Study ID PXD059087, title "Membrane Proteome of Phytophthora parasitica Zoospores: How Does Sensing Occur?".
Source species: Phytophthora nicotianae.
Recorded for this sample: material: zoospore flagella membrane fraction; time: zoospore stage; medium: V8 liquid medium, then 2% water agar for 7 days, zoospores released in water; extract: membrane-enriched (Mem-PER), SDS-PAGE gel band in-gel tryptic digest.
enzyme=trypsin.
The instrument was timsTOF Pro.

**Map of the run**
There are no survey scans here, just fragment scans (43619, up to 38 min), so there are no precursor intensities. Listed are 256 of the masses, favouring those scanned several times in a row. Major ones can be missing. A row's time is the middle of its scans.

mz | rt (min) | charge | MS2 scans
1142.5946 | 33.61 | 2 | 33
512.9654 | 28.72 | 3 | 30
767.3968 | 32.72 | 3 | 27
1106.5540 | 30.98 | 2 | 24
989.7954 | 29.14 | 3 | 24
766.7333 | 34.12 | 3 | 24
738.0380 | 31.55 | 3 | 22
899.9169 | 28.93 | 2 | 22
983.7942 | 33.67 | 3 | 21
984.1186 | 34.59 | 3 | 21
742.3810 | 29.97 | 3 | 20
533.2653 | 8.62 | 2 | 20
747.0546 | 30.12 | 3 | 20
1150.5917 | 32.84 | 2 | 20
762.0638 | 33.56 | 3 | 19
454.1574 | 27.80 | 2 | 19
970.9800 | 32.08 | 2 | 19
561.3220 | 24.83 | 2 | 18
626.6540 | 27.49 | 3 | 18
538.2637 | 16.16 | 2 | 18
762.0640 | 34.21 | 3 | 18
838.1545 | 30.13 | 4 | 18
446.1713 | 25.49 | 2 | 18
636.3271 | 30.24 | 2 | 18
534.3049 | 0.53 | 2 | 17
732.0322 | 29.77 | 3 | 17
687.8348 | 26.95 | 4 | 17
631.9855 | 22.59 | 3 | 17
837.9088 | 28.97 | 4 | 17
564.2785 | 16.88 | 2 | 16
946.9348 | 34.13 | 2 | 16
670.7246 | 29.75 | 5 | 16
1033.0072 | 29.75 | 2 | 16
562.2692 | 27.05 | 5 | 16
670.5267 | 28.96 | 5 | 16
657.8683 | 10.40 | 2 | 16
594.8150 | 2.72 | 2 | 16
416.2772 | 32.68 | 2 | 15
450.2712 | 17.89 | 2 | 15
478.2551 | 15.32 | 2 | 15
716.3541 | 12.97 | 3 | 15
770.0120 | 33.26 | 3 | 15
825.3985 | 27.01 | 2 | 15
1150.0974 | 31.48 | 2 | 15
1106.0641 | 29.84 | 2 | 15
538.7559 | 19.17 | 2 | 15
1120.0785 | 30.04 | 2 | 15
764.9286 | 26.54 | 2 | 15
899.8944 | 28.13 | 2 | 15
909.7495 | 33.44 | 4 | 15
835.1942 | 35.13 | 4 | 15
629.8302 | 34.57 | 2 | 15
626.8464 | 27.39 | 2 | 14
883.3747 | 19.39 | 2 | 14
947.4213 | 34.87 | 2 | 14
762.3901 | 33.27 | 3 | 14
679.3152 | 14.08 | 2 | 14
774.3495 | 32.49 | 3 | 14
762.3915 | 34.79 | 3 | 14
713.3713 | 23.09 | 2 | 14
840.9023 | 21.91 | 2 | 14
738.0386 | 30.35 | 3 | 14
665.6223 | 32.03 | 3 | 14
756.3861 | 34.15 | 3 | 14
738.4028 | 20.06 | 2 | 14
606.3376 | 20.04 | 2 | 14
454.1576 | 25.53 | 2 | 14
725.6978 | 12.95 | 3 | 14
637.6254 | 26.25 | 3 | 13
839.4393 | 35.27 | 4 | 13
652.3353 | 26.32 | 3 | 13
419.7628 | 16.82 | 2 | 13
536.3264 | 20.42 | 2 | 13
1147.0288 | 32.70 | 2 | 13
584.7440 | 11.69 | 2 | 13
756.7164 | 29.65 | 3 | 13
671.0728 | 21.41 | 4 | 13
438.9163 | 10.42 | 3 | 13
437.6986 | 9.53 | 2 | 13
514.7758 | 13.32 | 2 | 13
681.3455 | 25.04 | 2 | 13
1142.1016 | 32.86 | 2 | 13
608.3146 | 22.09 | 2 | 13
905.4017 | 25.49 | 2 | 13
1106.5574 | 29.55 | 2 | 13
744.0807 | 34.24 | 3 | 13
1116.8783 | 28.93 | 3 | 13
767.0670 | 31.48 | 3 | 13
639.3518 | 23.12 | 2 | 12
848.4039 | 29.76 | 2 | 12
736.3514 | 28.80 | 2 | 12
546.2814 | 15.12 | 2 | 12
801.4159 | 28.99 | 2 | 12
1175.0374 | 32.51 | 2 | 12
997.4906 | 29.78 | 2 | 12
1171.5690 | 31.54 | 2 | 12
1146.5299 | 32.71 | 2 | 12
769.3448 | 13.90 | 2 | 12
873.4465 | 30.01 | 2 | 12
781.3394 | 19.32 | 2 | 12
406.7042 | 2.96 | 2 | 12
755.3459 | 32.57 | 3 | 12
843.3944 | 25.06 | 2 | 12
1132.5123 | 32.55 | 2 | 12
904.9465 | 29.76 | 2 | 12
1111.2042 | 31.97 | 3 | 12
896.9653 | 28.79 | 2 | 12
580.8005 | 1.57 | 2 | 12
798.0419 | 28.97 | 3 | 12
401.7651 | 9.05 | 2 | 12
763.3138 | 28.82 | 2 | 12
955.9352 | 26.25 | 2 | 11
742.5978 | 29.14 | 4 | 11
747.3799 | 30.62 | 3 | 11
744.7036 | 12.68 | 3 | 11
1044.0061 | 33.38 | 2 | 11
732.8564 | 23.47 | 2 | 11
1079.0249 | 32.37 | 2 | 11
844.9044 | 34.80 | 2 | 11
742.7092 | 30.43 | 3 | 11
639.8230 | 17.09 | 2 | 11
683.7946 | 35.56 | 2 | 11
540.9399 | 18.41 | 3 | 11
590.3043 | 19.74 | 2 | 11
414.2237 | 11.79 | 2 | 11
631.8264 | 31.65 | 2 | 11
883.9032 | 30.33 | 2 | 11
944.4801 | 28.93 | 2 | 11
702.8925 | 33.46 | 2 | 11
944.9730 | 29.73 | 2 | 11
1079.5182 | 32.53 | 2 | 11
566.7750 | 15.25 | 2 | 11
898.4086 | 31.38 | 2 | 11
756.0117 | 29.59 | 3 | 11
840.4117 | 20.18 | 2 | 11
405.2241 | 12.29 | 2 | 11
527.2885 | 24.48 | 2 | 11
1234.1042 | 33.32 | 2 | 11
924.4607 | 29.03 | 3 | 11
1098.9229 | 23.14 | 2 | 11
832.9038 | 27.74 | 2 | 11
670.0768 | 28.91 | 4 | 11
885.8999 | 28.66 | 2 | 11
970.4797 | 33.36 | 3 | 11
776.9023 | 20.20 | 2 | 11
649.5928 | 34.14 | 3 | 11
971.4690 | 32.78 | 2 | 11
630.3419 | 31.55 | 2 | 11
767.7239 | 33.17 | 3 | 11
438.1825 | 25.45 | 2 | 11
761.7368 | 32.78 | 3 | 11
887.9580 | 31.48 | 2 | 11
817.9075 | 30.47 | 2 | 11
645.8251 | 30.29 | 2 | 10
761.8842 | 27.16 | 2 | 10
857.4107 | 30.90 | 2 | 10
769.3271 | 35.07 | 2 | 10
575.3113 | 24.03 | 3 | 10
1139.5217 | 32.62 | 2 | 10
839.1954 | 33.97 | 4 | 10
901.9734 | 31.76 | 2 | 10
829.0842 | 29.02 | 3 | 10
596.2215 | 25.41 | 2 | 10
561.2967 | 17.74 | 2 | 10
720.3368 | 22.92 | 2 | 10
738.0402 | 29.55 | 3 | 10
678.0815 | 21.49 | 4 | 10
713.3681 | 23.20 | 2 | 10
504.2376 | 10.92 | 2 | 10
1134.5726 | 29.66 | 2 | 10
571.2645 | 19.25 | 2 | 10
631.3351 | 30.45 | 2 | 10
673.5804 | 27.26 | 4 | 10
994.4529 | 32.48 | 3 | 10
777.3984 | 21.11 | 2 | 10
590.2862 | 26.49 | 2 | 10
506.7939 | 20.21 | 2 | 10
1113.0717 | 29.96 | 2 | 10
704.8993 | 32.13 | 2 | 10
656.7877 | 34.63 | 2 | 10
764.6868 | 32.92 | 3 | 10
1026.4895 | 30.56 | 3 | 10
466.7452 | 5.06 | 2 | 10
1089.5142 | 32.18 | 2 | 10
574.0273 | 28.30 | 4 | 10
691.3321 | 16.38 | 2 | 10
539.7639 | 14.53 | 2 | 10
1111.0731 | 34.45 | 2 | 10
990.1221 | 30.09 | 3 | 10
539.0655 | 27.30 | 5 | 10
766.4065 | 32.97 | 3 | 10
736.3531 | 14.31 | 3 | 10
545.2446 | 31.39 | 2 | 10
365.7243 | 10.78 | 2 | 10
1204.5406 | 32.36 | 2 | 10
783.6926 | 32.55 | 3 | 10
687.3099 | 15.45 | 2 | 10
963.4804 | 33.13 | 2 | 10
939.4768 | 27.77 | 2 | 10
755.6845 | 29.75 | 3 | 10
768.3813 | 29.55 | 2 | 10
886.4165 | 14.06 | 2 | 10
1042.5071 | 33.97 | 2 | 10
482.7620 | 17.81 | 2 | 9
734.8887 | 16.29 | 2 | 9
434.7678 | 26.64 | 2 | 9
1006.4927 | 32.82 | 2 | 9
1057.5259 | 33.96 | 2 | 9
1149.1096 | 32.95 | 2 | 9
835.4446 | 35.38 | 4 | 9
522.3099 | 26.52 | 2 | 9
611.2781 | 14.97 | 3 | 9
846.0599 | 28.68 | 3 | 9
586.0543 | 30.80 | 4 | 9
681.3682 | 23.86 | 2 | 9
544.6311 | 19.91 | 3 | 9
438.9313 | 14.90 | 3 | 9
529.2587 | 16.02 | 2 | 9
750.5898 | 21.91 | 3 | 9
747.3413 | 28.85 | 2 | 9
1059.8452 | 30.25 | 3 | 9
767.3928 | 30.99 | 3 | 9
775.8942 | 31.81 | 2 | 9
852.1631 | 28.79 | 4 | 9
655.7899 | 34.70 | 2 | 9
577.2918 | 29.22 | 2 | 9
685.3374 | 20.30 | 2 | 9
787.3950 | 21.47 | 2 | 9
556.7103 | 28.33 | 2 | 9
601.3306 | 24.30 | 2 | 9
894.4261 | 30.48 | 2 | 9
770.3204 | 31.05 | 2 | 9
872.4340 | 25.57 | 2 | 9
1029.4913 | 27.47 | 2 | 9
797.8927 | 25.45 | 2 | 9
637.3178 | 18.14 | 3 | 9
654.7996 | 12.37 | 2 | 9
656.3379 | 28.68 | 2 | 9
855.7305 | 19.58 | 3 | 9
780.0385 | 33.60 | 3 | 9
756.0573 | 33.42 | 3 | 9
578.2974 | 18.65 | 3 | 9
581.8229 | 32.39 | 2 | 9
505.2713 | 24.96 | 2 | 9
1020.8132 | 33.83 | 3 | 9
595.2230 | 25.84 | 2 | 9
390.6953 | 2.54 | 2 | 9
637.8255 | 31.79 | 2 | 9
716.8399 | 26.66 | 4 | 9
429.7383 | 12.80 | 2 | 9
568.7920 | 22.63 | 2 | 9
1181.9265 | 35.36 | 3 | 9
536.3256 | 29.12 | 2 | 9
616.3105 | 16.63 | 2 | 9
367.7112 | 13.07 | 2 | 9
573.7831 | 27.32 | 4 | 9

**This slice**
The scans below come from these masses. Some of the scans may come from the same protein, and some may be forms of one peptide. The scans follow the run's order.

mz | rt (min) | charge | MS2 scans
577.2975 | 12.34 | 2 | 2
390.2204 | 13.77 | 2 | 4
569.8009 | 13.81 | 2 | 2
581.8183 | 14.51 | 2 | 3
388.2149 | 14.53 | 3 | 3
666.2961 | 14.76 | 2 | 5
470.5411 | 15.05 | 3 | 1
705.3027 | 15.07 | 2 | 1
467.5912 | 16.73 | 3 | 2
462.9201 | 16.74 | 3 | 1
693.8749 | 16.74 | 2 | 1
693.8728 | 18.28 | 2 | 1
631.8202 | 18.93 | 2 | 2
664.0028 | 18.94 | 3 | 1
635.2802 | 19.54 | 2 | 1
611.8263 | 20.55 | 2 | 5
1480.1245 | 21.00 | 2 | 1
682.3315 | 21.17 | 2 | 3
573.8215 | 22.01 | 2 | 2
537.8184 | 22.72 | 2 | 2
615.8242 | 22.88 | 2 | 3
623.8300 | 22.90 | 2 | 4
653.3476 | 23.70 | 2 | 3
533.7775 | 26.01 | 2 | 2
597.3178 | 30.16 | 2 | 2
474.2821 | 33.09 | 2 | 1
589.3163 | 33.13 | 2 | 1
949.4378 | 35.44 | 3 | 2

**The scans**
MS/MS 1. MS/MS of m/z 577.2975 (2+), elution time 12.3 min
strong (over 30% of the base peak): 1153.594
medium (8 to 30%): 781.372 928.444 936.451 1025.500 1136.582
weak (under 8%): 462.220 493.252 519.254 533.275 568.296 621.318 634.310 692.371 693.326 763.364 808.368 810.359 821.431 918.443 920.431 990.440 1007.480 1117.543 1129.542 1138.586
Annotation: 462.220 = y4, 634.310 = y6, 781.372 = y7, 928.444 = y8, 1025.500 = y9, 692.371 = b6, 821.431 = b7, 936.451 = b8, 1007.480 = b9, 763.364 = y7-H2O, 918.443 = b8-H2O, 990.440 = b9-NH3, 568.296 = parent-H2O++, 1153.594 = parent, 693.326 = int(PFFTAE)
Top candidate: KPFFTAEDAK
Estimated probability: 99%

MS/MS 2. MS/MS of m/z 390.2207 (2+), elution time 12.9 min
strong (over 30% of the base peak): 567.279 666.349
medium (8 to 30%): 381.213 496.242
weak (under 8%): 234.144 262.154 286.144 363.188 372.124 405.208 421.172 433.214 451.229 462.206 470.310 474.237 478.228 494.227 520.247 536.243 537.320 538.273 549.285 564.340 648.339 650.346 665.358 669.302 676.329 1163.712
Annotation: 234.144 = y2, 381.213 = y3, 496.242 = y4, 567.279 = y5, 666.349 = y6, 478.228 = y4-H2O, 648.339 = y6-H2O, 421.172 = int(ADFS)
Top candidate: IVADFSK
Estimated probability: 99%

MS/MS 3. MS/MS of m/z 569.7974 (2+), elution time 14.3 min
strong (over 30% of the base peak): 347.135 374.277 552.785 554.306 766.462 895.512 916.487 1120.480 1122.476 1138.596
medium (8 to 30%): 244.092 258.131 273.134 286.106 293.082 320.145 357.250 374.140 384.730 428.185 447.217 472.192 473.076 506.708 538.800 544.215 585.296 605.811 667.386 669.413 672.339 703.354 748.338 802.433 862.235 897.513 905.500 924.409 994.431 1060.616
Annotation: 554.306 = y4, 667.386 = y5, 766.462 = y6, 895.512 = y7, 244.092 = b2, 585.296 = b5, 1138.596 = parent
Top candidate: NEEVLEHLR
Estimated probability: 98%

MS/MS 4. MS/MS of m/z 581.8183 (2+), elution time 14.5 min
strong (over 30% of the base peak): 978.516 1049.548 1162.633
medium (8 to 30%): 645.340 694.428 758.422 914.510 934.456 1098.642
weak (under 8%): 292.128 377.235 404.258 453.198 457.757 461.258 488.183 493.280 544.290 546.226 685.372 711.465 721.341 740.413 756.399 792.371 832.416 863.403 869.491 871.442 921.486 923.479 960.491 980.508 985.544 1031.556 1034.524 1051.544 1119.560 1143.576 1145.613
Annotation: 544.290 = y4, 645.340 = y5, 758.422 = y6, 921.486 = y7, 978.516 = y8, 1049.548 = y9, 756.399 = b7, 869.491 = b8, 694.428 = y6-CH4SO, 740.413 = y6-H2O, 914.510 = y8-CH4SO, 960.491 = y8-H2O, 985.544 = y9-CH4SO, 1162.633 = parent, 292.128 = int(AGY)
Top candidate: IAGYITHLM[Oxidation]K
Estimated probability: 99%

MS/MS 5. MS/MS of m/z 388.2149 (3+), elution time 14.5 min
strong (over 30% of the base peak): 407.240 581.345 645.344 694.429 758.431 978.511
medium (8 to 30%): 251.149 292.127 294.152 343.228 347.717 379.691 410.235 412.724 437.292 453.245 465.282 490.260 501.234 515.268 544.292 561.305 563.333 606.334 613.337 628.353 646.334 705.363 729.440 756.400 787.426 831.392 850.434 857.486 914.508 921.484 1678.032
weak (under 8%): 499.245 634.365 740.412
The same neutral mass as scan 4, in a different charge state and at about the same time. Recurring here: that scan's b7, y4, y5, y6, y7 and y8.
Annotation: 294.152 = y2, 407.240 = y3, 544.292 = y4, 645.344 = y5, 758.431 = y6, 921.484 = y7, 978.511 = y8, 756.400 = b7, 581.345 = y5-CH4SO, 694.429 = y6-CH4SO, 740.412 = y6-H2O, 465.282 = int(ITHL), 515.268 = int(YITH)
Top candidate: IAGYITHLM[Oxidation]K
Estimated probability: 99%

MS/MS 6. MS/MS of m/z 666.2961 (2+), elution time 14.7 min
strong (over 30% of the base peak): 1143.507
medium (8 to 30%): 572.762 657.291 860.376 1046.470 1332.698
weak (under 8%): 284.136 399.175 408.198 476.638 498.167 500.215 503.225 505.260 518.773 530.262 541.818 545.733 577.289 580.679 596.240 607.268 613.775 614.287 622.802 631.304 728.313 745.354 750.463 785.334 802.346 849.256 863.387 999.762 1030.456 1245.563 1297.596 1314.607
Annotation: 530.262 = y4, 745.354 = y6, 860.376 = y7, 1046.470 = y8, 1143.507 = y9, 802.346 = b7, 728.313 = y6-NH3, 613.775 = y10-H2O++, 657.291 = parent-H2O++, 500.215 = int(TPWD)
Top candidate: STPWDSQPEER
Estimated probability: 99%

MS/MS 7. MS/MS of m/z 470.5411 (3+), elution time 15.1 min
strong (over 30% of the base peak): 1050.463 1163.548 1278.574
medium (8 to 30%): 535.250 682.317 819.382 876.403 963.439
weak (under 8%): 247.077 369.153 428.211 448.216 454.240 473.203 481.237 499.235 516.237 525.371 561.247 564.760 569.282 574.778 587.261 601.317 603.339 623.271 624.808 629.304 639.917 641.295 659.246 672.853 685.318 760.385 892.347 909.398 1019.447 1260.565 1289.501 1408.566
Annotation: 448.216 = y4, 535.250 = y5, 682.317 = y6, 819.382 = y7, 876.403 = y8, 963.439 = y9, 1050.463 = y10, 1163.548 = y11, 1278.574 = y12, 247.077 = b2, 1260.565 = y12-H2O, 369.153 = int(SSGH)
Top candidate: MDLSSGHFSASDR
Estimated probability: 99%

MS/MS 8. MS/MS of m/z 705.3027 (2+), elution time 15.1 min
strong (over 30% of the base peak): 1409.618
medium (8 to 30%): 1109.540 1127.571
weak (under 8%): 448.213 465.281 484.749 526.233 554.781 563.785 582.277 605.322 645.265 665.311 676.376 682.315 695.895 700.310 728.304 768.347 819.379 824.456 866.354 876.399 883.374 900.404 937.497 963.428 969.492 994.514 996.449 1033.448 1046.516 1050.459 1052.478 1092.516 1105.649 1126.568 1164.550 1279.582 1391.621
The same neutral mass as scan 7, at another charge and at about the same time. Recurring here: that scan's y4, y6, y7, y8, y9 and y10.
Annotation: 448.213 = y4, 682.315 = y6, 819.379 = y7, 876.399 = y8, 963.428 = y9, 1050.459 = y10, 582.277 = y11++, 728.304 = b7, 1033.448 = b10, 700.310 = a7, 1409.618 = parent
Top candidate: MDLSSGHFSASDR
Estimated probability: 90%

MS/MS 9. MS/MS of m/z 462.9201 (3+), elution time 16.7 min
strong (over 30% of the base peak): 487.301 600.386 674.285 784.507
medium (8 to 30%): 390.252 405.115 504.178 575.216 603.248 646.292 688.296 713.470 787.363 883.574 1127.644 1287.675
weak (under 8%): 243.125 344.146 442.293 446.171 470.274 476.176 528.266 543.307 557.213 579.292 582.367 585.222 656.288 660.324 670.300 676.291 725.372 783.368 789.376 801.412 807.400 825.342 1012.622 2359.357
Annotation: 390.252 = y3, 487.301 = y4, 600.386 = y5, 713.470 = y6, 784.507 = y7, 883.574 = y8, 442.293 = y8++, 1012.622 = y9, 1127.644 = y10, 1287.675 = y11, 504.178 = b4, 603.248 = b5, 674.285 = b6, 787.363 = b7, 470.274 = y4-NH3, 582.367 = y5-H2O, 646.292 = a6, 344.146 = int(DEV)
Top candidate: VC[Carbamidomethyl]DEVAIIPSKR
Estimated probability: 99%

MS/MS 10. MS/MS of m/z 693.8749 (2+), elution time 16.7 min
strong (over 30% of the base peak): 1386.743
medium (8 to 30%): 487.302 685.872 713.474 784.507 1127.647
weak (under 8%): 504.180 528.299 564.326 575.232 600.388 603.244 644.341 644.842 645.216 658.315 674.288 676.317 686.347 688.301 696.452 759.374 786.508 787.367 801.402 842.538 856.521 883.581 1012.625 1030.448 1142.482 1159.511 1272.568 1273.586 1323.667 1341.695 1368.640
Same neutral mass as scan 9, in a different charge state and at about the same time. The peaks in common include that scan's b7, y4, y5, y6, y7, y8, y9 and y10.
Annotation: 487.302 = y4, 600.388 = y5, 713.474 = y6, 784.507 = y7, 883.581 = y8, 1012.625 = y9, 1127.647 = y10, 564.326 = y10++, 644.341 = y11++, 504.180 = b4, 603.244 = b5, 674.288 = b6, 787.367 = b7, 696.452 = y6-NH3, 759.374 = a7, 1386.743 = parent
Top candidate: VC[Carbamidomethyl]DEVAIIPSKR
Estimated probability: 99%

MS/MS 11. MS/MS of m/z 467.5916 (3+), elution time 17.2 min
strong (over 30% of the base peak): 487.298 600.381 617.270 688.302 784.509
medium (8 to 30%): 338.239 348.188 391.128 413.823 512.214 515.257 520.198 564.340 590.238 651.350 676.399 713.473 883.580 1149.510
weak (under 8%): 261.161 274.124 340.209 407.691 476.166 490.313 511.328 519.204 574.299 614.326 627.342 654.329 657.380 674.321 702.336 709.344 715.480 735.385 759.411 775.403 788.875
Compared with scan 9, the neutral mass is about 14.01 Da heavier. Recurring here: that scan's y4, y5, y6, y7 and y8. Moved by the same mass: that scan's b5 to 617.270, b6 to 688.302.
Annotation: 487.298 = y4, 600.381 = y5, 713.473 = y6, 784.509 = y7, 883.580 = y8, 651.350 = y11++, 274.124 = b2, 617.270 = b5, 688.302 = b6
Top candidate: VC[Propionamide]DEVAIIPSKR
Estimated probability: 90%

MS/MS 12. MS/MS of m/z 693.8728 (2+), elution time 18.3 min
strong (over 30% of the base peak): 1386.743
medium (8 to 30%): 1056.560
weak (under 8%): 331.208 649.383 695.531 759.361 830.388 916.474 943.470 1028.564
Annotation: 830.388 = b7, 943.470 = b8, 1056.560 = b9, 1386.743 = parent
Top candidate: RVC[Carbamidomethyl]DEVAIIPSK
Estimated probability: 75%

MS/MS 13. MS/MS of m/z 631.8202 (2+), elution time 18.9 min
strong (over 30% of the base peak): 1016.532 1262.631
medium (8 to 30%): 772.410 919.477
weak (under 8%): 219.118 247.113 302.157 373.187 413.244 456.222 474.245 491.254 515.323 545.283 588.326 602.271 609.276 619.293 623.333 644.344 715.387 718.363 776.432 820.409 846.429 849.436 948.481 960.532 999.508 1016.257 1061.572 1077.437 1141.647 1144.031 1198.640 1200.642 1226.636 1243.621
Annotation: 474.245 = y4, 545.283 = y5, 644.344 = y6, 715.387 = y7, 772.410 = y8, 919.477 = y9, 1016.532 = y10, 247.113 = b2, 619.293 = b6, 718.363 = b7, 846.429 = b9, 999.508 = y10-NH3, 219.118 = a2, 1262.631 = parent, 373.187 = int(PFGA)
Top candidate: M[Oxidation]VPFGAVAGQNR
Estimated probability: 99%

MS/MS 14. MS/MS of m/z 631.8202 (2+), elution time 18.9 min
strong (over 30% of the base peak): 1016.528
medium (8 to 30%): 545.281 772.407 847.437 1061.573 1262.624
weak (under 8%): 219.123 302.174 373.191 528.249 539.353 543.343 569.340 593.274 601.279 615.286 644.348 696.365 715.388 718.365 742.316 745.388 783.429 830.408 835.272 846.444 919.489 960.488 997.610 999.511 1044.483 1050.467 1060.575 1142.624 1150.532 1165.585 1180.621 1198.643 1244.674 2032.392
Same precursor as scan 13 and at about the same time. Recurring here: that scan's b7, y5, y6, y7, y8, y9 and y10.
Annotation: 545.281 = y5, 644.348 = y6, 715.388 = y7, 772.407 = y8, 919.489 = y9, 1016.528 = y10, 718.365 = b7, 528.249 = y5-NH3, 999.511 = y10-NH3, 601.279 = b6-H2O, 373.191 = int(PFGA)
Top candidate: M[Oxidation]VPFGAVAGQNR
Estimated probability: 99%

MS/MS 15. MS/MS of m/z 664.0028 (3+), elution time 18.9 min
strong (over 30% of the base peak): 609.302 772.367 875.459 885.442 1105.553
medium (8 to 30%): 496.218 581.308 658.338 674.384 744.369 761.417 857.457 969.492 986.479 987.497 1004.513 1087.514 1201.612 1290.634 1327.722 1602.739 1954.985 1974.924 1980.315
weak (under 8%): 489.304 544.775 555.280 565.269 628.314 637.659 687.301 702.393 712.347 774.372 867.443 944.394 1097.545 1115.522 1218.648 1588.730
Annotation: 489.304 = y4, 674.384 = y6, 761.417 = y7, 875.459 = y8, 1004.513 = y9, 1105.553 = y10, 1218.648 = y11, 496.218 = b5, 609.302 = b6, 772.367 = b7, 885.442 = b8, 986.479 = b9, 1115.522 = b10, 1602.739 = b15, 857.457 = y8-H2O, 544.775 = y10-NH3++, 1201.612 = y11-NH3, 867.443 = b8-H2O, 1097.545 = b10-H2O, 581.308 = a6, 744.369 = a7, 658.338 = parent-NH3+++
Top candidate: HASEALYLTENSGQTLQK
Estimated probability: 99%

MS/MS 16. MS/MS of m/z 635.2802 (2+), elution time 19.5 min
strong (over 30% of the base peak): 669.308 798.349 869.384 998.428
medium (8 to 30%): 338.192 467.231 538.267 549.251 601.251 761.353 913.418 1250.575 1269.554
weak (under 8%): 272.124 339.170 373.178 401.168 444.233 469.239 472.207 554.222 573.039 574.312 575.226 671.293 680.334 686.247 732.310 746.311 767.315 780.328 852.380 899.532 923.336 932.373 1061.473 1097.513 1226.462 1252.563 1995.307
Annotation: 467.231 = y3, 538.267 = y4, 669.308 = y5, 798.349 = y6, 869.384 = y7, 998.428 = y8, 1097.513 = y9, 549.251 = y9++, 272.124 = b3, 401.168 = b4, 472.207 = b5, 601.251 = b6, 932.373 = b9, 780.328 = y6-H2O, 1269.554 = parent
Top candidate: GDVEAEMAEYR
Estimated probability: 99%

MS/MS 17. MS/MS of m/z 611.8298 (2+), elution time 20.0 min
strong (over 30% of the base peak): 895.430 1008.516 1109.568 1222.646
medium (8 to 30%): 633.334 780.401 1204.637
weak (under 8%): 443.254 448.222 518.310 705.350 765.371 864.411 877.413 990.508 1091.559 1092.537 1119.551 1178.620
Annotation: 518.310 = y4, 633.334 = y5, 780.401 = y6, 895.430 = y7, 448.222 = y7++, 1008.516 = y8, 1109.568 = y9, 443.254 = b4, 705.350 = b6, 877.413 = y7-H2O, 990.508 = y8-H2O, 1091.559 = y9-H2O, 1092.537 = y9-NH3, 1222.646 = parent
Top candidate: LTLDFDTNKR
Estimated probability: 99%

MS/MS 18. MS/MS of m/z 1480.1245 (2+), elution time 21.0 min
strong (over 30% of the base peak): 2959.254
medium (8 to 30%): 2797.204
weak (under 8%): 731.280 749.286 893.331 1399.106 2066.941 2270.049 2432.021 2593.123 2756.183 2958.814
Annotation: no assignments
Top candidate: unknown

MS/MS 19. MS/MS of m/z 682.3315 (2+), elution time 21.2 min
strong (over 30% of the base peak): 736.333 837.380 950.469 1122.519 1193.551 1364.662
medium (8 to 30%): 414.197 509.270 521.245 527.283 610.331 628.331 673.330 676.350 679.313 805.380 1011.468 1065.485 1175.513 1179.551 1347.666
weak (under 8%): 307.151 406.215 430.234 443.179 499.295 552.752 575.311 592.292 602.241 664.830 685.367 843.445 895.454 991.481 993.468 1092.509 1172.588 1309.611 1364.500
Annotation: 406.215 = y3, 521.245 = y4, 679.313 = y6, 736.333 = y7, 837.380 = y8, 950.469 = y9, 1065.485 = y10, 1122.519 = y11, 1193.551 = y12, 414.197 = b5, 527.283 = b6, 628.331 = b7, 552.752 = y11-H2O++, 509.270 = b6-H2O, 610.331 = b7-H2O, 673.330 = parent-H2O++
Top candidate: GLAGDLTGSADVC[Carbamidomethyl]K
Estimated probability: 50%
Next best: GLAGDITGSADVC[Carbamidomethyl]K - 50%
These differ only by I and L, which have the same mass.

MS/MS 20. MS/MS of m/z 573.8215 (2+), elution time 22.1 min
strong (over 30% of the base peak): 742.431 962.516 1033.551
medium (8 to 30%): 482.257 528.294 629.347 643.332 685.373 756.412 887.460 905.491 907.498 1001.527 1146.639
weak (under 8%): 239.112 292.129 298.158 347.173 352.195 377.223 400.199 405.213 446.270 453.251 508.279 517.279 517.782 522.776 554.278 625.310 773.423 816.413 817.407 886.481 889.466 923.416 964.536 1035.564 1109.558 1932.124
Relative to scan 4, this peptide measures about 15.99 Da lighter. The peaks in common include scan 4's b7. Moved by the same mass: that scan's y4 to 528.294, y5 to 629.347, y6 to 742.431, y7 to 905.491, y8 to 962.516.
Annotation: 528.294 = y4, 629.347 = y5, 742.431 = y6, 905.491 = y7, 453.251 = y7++, 962.516 = y8, 1033.551 = y9, 517.279 = y9++, 405.213 = b4, 756.412 = b7, 508.279 = y9-H2O++, 1146.639 = parent, 239.112 = int(TH), 292.129 = int(AGY)
Top candidate: IAGYITHLMK
Estimated probability: 99%

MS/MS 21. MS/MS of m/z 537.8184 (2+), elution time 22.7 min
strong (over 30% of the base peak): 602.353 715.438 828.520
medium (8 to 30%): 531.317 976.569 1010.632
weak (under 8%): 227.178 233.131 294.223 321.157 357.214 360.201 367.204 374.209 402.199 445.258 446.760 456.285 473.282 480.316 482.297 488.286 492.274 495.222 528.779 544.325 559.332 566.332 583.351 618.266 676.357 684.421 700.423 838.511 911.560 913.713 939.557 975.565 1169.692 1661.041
Annotation: 531.317 = y5, 602.353 = y6, 715.438 = y7, 828.520 = y8, 975.565 = y9, 488.286 = y9++, 360.201 = b3, 473.282 = b4, 544.325 = b5, 911.560 = y9-CH4SO, 456.285 = y9-CH4SO++, 227.178 = int(LL)
Top candidate: VM[Oxidation]LLAPTSVK
Estimated probability: 99%

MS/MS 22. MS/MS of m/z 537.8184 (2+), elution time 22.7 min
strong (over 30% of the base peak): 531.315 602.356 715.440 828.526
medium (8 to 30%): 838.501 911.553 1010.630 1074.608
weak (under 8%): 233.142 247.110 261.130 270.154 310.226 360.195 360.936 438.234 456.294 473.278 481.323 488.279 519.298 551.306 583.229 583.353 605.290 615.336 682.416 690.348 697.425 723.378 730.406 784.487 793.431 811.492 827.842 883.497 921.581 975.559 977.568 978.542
The same precursor as scan 21 and at about the same time. The peaks in common include scan 21's b3, b4, y5, y6, y7, y8, y9 and y9++.
Annotation: 531.315 = y5, 602.356 = y6, 715.440 = y7, 828.526 = y8, 975.559 = y9, 488.279 = y9++, 247.110 = b2, 360.195 = b3, 473.278 = b4, 697.425 = y7-H2O, 811.492 = y8-NH3, 911.553 = y9-CH4SO
Top candidate: VM[Oxidation]LLAPTSVK
Estimated probability: 99%

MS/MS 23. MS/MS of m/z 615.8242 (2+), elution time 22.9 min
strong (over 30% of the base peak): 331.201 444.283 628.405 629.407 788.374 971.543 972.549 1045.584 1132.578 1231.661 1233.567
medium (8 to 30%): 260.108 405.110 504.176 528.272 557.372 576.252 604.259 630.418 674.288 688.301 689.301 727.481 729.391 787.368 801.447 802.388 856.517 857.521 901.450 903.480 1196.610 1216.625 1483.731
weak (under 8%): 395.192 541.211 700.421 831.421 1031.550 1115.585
Against scan 10, this peptide measures about 156.10 Da lighter. Recurring here: scan 10's b4, b6 and b7. Shifted by that mass: that scan's y4 to 331.201 (y3 here), y5 to 444.283 (y4 here), y6 to 557.372 (y5 here), y7 to 628.405 (y6 here), y8 to 727.481 (y7 here).
Annotation: 331.201 = y3, 444.283 = y4, 557.372 = y5, 628.405 = y6, 727.481 = y7, 856.517 = y8, 971.543 = y9, 260.108 = b2, 504.176 = b4, 674.288 = b6, 787.368 = b7, 405.110 = int(C[Carbamidomethyl]DE)
Top candidate: VC[Carbamidomethyl]DEVAIIPSK
Estimated probability: 99%

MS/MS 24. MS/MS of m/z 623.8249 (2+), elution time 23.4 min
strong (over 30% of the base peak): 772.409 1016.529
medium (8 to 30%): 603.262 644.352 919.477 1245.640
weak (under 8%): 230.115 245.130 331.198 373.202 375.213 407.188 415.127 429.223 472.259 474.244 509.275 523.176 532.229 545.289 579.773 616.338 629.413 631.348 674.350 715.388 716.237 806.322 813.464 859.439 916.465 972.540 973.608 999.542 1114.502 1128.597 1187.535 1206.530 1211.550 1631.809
Against scan 13, the neutral mass is about 15.99 Da lighter. The peaks in common include that scan's y4, y6, y7, y8, y9 and y10.
Annotation: 474.244 = y4, 644.352 = y6, 715.388 = y7, 772.409 = y8, 919.477 = y9, 1016.529 = y10, 245.130 = int(PF), 472.259 = int(PFGAV)
Top candidate: MVPFGAVAGQNR
Estimated probability: 99%

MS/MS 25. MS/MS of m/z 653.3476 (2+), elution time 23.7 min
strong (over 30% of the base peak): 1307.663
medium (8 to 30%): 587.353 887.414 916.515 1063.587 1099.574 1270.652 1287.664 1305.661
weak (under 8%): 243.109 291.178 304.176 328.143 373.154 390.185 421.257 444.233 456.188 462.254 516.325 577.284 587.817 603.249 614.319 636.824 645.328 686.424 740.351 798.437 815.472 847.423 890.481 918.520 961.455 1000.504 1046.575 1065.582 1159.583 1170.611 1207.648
Annotation: 516.325 = y4, 587.353 = y5, 686.424 = y6, 815.472 = y7, 916.515 = y8, 1063.587 = y9, 243.109 = b2, 390.185 = b3, 1159.583 = b10, 798.437 = y7-NH3, 1046.575 = y9-NH3, 587.817 = y10-NH3++, 373.154 = b3-NH3, 603.249 = b5-NH3
Top candidate: NQFTEVAQQIK
Estimated probability: 99%
Probable second peptide in the scan: HAVIFYDDLSK (2+), giving 421.257 = b4, 577.284 = y5, 740.351 = y6, 1000.504 = y8, 1099.574 = y9, 1170.611 = y10

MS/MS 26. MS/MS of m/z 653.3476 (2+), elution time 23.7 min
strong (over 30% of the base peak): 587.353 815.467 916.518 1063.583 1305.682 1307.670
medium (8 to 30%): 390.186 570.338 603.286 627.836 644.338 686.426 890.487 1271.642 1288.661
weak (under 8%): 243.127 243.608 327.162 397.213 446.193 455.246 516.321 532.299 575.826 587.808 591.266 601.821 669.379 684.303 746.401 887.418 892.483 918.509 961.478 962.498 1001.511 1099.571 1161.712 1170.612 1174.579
Same precursor as scan 25 and at about the same time. Shared peaks include scan 25's b3, y4, y5, y6, y7, y8 and y9.
Annotation: 516.321 = y4, 587.353 = y5, 686.426 = y6, 815.467 = y7, 916.518 = y8, 1063.583 = y9, 532.299 = y9++, 390.186 = b3, 570.338 = y5-NH3, 587.808 = y10-NH3++, 644.338 = parent-H2O++
Top candidate: NQFTEVAQQIK
Estimated probability: 99%

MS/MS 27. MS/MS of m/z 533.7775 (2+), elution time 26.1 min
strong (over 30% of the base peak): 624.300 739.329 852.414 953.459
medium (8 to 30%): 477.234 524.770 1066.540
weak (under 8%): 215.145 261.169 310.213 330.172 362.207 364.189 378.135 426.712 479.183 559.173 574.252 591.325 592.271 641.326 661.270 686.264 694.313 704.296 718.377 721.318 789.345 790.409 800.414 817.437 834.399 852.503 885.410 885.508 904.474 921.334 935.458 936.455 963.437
Against scan 17, the neutral mass is about 156.10 Da lighter. Moved by the same mass: scan 17's y4 to 362.207 (y3 here), y5 to 477.234 (y4 here), y6 to 624.300 (y5 here), y7 to 739.329 (y6 here), y8 to 852.414 (y7 here).
Annotation: 362.207 = y3, 477.234 = y4, 624.300 = y5, 739.329 = y6, 852.414 = y7, 426.712 = y7++, 953.459 = y8, 721.318 = y6-H2O, 834.399 = y7-H2O, 935.458 = y8-H2O, 310.213 = b3-H2O, 524.770 = parent-H2O++, 1066.540 = parent, 479.183 = int(DFDT)
Top candidate: LTLDFDTNK
Estimated probability: 99%

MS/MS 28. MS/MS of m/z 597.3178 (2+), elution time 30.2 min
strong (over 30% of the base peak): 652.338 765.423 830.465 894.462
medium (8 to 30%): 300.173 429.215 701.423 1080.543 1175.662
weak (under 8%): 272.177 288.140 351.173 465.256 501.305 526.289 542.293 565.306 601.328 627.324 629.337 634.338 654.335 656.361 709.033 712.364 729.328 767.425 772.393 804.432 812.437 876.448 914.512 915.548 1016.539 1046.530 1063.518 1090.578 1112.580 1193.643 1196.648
Annotation: 351.173 = y3, 565.306 = y5, 652.338 = y6, 765.423 = y7, 894.462 = y8, 1080.543 = y9, 300.173 = b2, 429.215 = b3, 542.293 = b4, 629.337 = b5, 501.305 = y5-CH4SO, 634.338 = y6-H2O, 701.423 = y7-CH4SO, 830.465 = y8-CH4SO, 876.448 = y8-H2O, 1063.518 = y9-NH3, 712.364 = b6-H2O, 272.177 = a2
Top candidate: LWEISTLGM[Oxidation]K
Estimated probability: 99%

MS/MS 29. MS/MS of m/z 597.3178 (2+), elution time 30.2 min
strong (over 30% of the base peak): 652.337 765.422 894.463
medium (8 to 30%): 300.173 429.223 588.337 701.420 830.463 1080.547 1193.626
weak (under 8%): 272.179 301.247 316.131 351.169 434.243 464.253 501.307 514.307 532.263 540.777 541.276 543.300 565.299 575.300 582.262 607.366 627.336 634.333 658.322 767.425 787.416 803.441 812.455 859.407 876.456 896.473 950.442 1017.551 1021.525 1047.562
Same precursor as scan 28 and at about the same time. The peaks in common include that scan's b2, y3, y5, y6, y7, y8 and y9.
Annotation: 351.169 = y3, 464.253 = y4, 565.299 = y5, 652.337 = y6, 765.422 = y7, 894.463 = y8, 1080.547 = y9, 540.777 = y9++, 300.173 = b2, 501.307 = y5-CH4SO, 588.337 = y6-CH4SO, 634.333 = y6-H2O, 701.420 = y7-CH4SO, 830.463 = y8-CH4SO, 876.456 = y8-H2O, 532.263 = y9-NH3++, 272.179 = a2, 1193.626 = parent, 316.131 = int(WE)
Top candidate: LWEISTLGM[Oxidation]K
Estimated probability: 99%

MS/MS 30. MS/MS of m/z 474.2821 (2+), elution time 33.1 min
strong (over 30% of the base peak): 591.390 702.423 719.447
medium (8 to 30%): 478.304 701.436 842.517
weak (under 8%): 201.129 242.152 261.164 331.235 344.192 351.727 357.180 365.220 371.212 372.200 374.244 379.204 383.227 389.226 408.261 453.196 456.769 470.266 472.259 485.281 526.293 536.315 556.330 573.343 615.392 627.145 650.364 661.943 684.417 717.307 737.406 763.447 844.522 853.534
Annotation: 331.235 = y3, 478.304 = y4, 591.390 = y5, 719.447 = y6, 357.180 = b3, 470.266 = b4, 702.423 = y6-NH3, 408.261 = y7-NH3++, 242.152 = int(LQ), 374.244 = int(LFL)
Top candidate: DLQLFLAK
Estimated probability: 98%

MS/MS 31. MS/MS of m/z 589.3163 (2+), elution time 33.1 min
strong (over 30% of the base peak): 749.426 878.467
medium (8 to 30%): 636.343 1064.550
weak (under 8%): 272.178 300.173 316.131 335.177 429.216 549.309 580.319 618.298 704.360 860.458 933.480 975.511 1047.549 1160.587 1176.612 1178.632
Compared with scan 28, the neutral mass is about 16.00 Da lighter. Recurring here: scan 28's b2 and b3. Moved by the same mass: scan 28's y3 to 335.177, y5 to 549.309, y6 to 636.343, y7 to 749.426, y8 to 878.467.
Annotation: 335.177 = y3, 549.309 = y5, 636.343 = y6, 749.426 = y7, 878.467 = y8, 1064.550 = y9, 300.173 = b2, 429.216 = b3, 860.458 = y8-H2O, 272.178 = a2, 580.319 = parent-H2O++, 316.131 = int(WE)
Top candidate: LWEISTLGMK
Estimated probability: 99%

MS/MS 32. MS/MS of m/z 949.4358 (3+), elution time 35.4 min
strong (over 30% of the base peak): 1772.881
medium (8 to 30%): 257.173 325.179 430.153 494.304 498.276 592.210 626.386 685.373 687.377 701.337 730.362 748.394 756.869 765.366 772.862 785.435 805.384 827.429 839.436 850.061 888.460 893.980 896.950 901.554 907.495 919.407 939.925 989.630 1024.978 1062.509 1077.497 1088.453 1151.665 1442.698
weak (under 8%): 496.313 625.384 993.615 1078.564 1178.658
Annotation: no assignments
Top candidate: no peptide assigned

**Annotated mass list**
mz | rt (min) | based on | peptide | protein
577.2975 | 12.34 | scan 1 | KPFFTAEDAK | Amino acid transporter transmembrane domain-containing protein (W2GX66)
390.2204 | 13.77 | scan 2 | IVADFSK | Bacterial Pleckstrin homology domain-containing protein (W2GH41)
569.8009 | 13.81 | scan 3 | NEEVLEHLR | Prolyl endopeptidase (W2MJU4)
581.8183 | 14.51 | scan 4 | IAGYITHLM[Oxidation]K | 40S ribosomal protein S17 (W2P2S1)
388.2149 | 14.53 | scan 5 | IAGYITHLM[Oxidation]K | 40S ribosomal protein S17 (W2P2S1)
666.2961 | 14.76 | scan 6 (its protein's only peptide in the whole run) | STPWDSQPEER | Uncharacterized protein (W2FR55) (rests on one peptide)
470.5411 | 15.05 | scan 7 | MDLSSGHFSASDR | Prolyl endopeptidase (W2MJU4)
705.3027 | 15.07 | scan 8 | MDLSSGHFSASDR | Prolyl endopeptidase (W2MJU4)
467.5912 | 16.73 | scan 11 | VC[Propionamide]DEVAIIPSKR | 40S ribosomal protein S17 (W2P2S1)
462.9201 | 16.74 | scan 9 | VC[Carbamidomethyl]DEVAIIPSKR | 40S ribosomal protein S17 (W2P2S1)
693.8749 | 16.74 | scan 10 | VC[Carbamidomethyl]DEVAIIPSKR | 40S ribosomal protein S17 (W2P2S1)
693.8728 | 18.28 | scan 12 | RVC[Carbamidomethyl]DEVAIIPSK (uncertain) | 40S ribosomal protein S17 (W2P2S1), if the peptide is right
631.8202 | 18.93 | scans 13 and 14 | M[Oxidation]VPFGAVAGQNR | Prolyl endopeptidase (W2MJU4)
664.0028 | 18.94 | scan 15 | HASEALYLTENSGQTLQK | Bacterial Pleckstrin homology domain-containing protein (W2GH41)
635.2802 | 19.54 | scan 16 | GDVEAEMAEYR | Amino acid transporter transmembrane domain-containing protein (W2GX66)
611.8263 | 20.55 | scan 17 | LTLDFDTNKR | 40S ribosomal protein S17 (W2P2S1)
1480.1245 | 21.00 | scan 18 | unlabelled | -
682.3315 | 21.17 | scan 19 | GLAGDLTGSADVC[Carbamidomethyl]K (I or L uncertain) | Bacterial Pleckstrin homology domain-containing protein (W2GH41)
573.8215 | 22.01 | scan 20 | IAGYITHLMK | 40S ribosomal protein S17 (W2P2S1)
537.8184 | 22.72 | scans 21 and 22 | VM[Oxidation]LLAPTSVK | Amino acid transporter transmembrane domain-containing protein (W2GX66)
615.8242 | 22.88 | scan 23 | VC[Carbamidomethyl]DEVAIIPSK | 40S ribosomal protein S17 (W2P2S1)
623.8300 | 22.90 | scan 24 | MVPFGAVAGQNR | Prolyl endopeptidase (W2MJU4)
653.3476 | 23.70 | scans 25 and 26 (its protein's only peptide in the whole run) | NQFTEVAQQIK | Dynein light chain (W2KJT5) (rests on one peptide)
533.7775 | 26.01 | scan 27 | LTLDFDTNK | 40S ribosomal protein S17 (W2P2S1)
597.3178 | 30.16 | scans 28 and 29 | LWEISTLGM[Oxidation]K | Bacterial Pleckstrin homology domain-containing protein (W2GH41)
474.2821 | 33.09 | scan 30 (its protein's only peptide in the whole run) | DLQLFLAK | Serine/threonine protein kinase (W2KXC7) (rests on one peptide)
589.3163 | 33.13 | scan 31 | LWEISTLGMK | Bacterial Pleckstrin homology domain-containing protein (W2GH41)
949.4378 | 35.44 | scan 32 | unlabelled | -

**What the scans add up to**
- Scans 1, 16, 21 and 22: 3 peptides of Amino acid transporter transmembrane domain-containing protein (L914_08008, W2GX66). These scans cover residues 19-28, 78-87 and 371-381 of its 503 residues.
- Scans 2, 15, 19, 28, 29 and 31: 4 peptides of Bacterial Pleckstrin homology domain-containing protein (L915_12965, W2GH41). These scans cover residues 40-60 and 174-201 of its 241 residues.
- Scans 3, 7, 8, 13, 14 and 24: 3 peptides of Prolyl endopeptidase (L914_16765, W2MJU4). These scans cover residues 56-67, 92-100 and 705-717 of its 752 residues.
- Scans 4, 5, 9, 10, 11, 17, 20, 23 and 27: 5 peptides of 40S ribosomal protein S17 (AM587_10008381, W2P2S1). These scans cover residues 23-44 and 49-58 of its 131 residues. Scan 12 may belong here too.